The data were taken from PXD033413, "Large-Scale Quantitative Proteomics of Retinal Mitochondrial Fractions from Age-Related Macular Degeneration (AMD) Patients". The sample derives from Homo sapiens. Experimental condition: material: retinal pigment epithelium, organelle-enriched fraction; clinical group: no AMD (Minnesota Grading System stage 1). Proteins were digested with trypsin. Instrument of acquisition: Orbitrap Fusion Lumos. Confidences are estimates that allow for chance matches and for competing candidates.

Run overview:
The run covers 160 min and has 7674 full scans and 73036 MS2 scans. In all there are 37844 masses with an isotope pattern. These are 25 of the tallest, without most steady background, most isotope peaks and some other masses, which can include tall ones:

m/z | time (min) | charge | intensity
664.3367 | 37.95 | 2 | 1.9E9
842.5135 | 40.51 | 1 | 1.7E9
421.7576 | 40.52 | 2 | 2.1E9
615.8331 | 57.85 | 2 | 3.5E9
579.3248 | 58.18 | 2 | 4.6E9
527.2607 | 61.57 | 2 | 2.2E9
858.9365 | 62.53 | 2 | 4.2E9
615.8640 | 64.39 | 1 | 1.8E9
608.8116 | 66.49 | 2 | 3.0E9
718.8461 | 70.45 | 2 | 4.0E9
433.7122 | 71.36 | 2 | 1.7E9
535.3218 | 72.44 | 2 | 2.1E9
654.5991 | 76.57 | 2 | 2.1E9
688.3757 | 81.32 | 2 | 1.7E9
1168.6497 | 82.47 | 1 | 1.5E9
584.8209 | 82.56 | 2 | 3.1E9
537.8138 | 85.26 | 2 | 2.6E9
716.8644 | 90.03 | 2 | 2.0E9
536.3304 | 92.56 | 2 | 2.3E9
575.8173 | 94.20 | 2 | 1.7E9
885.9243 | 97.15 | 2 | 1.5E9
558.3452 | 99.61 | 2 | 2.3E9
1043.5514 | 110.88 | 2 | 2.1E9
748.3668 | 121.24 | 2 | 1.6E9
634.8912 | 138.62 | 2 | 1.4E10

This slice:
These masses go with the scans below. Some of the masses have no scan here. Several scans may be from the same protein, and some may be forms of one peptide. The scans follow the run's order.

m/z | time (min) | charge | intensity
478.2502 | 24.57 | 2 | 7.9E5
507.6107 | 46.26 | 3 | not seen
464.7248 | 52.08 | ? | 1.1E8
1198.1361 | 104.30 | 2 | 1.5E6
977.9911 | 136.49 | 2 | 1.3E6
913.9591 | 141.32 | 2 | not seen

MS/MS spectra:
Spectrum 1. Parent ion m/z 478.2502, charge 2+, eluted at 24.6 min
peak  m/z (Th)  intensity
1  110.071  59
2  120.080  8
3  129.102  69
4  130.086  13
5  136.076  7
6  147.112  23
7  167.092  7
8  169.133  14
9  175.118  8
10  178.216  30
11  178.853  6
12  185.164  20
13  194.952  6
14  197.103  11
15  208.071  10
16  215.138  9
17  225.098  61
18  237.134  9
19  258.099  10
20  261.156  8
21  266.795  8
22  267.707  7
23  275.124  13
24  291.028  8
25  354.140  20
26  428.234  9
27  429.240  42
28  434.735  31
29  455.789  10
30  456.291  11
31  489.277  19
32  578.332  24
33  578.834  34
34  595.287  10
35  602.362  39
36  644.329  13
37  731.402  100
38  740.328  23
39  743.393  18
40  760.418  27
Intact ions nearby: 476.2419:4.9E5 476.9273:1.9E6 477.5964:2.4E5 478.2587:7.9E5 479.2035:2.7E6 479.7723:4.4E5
Best match: SHELSNLR
Estimated probability: 99%
Competing matches: none
Protein: Golgin subfamily A member 5 (GOLGA5, Q8TBA6)
Annotation: 110.07 (immonium H); 175.12 (y1); 197.10 (a2); 225.10 (b2); 354.14 (b3); 434.74 (y7 2+); 489.28 (y4); 602.36 (y5); 731.40 (y6)

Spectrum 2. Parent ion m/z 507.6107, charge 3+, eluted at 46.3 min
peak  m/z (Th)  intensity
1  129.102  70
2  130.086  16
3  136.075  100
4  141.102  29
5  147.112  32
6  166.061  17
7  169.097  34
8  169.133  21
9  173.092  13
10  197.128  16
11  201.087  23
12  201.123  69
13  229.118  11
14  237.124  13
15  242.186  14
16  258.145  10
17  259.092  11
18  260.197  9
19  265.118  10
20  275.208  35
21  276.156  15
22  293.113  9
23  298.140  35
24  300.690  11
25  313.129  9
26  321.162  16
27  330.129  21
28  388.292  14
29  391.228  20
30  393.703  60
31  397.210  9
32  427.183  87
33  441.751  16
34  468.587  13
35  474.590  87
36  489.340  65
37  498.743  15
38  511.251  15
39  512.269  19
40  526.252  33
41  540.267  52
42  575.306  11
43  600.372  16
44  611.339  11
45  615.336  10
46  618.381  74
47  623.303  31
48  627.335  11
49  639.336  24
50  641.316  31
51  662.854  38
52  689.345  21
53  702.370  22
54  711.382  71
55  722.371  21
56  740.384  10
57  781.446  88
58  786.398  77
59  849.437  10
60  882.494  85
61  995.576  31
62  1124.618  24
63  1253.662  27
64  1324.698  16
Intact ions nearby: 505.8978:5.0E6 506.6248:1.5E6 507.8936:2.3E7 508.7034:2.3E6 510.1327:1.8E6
Best match: VPAEEITYETLKK
Estimated probability: 99%
Competing matches: none
Protein: Protein EFR3 homolog B (EFR3B, Q9Y2G0)
Annotation: 129.10 (y1-H2O); 130.09 (y1-NH3); 136.08 (immonium Y); 141.10 (int PA-CO); 147.11 (y1); 169.10 (int PA); 169.13 (a2); 173.09 (int AE-CO); 197.13 (b2); 201.09 (int AE); 237.12 (int TY-CO); 242.19 (int LK); 259.09 (int EE); 265.12 (int TY); 275.21 (y2); 293.11 (int YE); 298.14 (int PAE); 300.69 (y5-H2O 2+); 330.13 (int AEE); 388.29 (y3); 391.23 (y6 2+); 397.21 (b4); 427.18 (int PAEE); 441.75 (y7 2+); 474.59 (y12 3+); 489.34 (y4); 526.25 (b5); 540.27 (int PAEEI); 600.37 (y5-H2O); 611.34 (a6); 618.38 (y5); 627.34 (y10 2+); 639.34 (b6); 641.32 (int PAEEIT); 662.85 (y11 2+); 702.37 (y12-H2O 2+); 711.38 (y12 2+); 722.37 (b7-H2O); 740.38 (b7); 781.45 (y6); 882.49 (y7); 995.58 (y8); 1124.62 (y9); 1253.66 (y10); 1324.70 (y11)

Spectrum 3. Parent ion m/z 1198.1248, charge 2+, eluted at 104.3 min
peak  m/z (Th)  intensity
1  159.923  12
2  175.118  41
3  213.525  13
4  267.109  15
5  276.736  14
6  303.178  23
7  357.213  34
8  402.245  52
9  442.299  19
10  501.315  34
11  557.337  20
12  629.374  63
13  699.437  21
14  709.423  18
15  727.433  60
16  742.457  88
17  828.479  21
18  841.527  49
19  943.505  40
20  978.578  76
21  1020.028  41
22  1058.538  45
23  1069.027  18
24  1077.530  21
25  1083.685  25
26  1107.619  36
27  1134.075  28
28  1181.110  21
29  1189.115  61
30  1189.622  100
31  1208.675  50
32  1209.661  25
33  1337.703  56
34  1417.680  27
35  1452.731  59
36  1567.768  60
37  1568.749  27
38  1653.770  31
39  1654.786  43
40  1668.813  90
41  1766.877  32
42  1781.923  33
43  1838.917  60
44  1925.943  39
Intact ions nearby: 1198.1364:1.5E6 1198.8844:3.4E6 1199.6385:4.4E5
Best match: KLDLSGLTDDETEHVLQVVQR
Estimated probability: 99%
Competing matches: none
Protein: Rab effector MyRIP (MYRIP, Q8NFW9)
Annotation: 175.12 (y1); 267.11 (int EH); 303.18 (y2); 357.21 (b3); 402.25 (y3); 501.32 (y4); 557.34 (b5); 629.37 (y5); 699.44 (a7); 709.42 (b7-H2O); 727.43 (b7); 742.46 (y6); 828.48 (b8); 841.53 (y7); 943.51 (b9); 978.58 (y8); 1020.03 (y18 2+); 1058.54 (b10); 1069.03 (y19-NH3 2+); 1077.53 (y19 2+); 1107.62 (y9); 1134.08 (y20 2+); 1189.12 (parent-H2O 2+); 1189.62 (parent-NH3 2+); 1208.68 (y10); 1337.70 (y11); 1417.68 (b13); 1452.73 (y12); 1567.77 (y13); 1653.77 (b15); 1654.79 (b15 isotope); 1668.81 (y14); 1766.88 (b16); 1781.92 (y15); 1838.92 (y16); 1925.94 (y17)

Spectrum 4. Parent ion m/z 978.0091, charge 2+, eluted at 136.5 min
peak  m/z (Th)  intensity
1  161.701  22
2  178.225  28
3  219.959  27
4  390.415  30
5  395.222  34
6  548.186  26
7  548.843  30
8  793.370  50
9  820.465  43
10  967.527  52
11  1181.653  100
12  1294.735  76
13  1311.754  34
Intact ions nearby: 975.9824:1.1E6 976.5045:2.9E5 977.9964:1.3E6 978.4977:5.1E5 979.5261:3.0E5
Best match: EAMTDIITLFGLSSNSKK
Estimated probability: 60%
Competing matches: anything else (40%)
Protein: Carnitine O-palmitoyltransferase 1, liver isoform (CPT1A, P50416), if the peptide is right
Annotation: 820.47 (y8); 967.53 (y9); 1181.65 (y11); 1294.74 (y12)

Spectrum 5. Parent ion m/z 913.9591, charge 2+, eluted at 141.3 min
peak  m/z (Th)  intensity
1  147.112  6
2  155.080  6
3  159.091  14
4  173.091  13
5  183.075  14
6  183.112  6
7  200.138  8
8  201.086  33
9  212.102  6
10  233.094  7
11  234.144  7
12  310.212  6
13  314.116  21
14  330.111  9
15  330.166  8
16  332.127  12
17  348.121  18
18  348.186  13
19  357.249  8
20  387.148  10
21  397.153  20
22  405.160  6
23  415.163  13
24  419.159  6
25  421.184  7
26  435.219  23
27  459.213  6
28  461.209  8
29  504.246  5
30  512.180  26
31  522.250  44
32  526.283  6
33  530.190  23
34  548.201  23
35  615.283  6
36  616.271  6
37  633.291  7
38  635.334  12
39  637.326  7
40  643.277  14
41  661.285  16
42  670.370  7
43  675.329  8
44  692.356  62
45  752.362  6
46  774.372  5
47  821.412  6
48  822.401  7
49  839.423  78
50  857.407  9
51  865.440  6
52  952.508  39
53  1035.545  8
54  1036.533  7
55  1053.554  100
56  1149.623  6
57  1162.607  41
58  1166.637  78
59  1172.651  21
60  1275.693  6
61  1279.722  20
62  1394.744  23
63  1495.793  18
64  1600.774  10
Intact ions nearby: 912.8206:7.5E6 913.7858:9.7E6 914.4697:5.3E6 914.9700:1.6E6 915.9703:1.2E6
Best match: EAMTDIITLFGLSSNSK
Estimated probability: 99%
Competing matches: none
Protein: Carnitine O-palmitoyltransferase 1, liver isoform (CPT1A, P50416)
Annotation: 147.11 (y1); 173.09 (a2); 183.08 (b2-H2O); 201.09 (b2); 233.09 (int MT); 234.14 (y2); 314.12 (b3-H2O); 330.11 (int MTD-H2O); 330.17 (int TDI); 332.13 (b3); 348.12 (int MTD); 348.19 (y3); 415.16 (b4-H2O); 419.16 (int AMTD); 435.22 (y4); 522.25 (y5); 530.19 (b5-H2O); 548.20 (b5); 633.29 (a6); 635.33 (y6); 643.28 (b6-H2O); 661.29 (b6); 675.33 (y7-NH3); 692.36 (y7); 774.37 (b7); 821.41 (y8-H2O); 822.40 (y8-NH3); 839.42 (y8); 857.41 (b8-H2O); 952.51 (y9); 1035.55 (y10-H2O); 1036.53 (y10-NH3); 1053.55 (y10); 1166.64 (y11); 1279.72 (y12); 1394.74 (y13); 1495.79 (y14)

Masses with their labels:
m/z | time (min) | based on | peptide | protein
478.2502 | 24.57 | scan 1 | SHELSNLR | GOLGA5
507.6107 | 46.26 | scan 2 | VPAEEITYETLKK | EFR3B
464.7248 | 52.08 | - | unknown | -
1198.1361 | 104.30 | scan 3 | KLDLSGLTDDETEHVLQVVQR | MYRIP
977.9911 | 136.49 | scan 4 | EAMTDIITLFGLSSNSKK (uncertain) | CPT1A, if the peptide is right
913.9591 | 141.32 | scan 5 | EAMTDIITLFGLSSNSK | CPT1A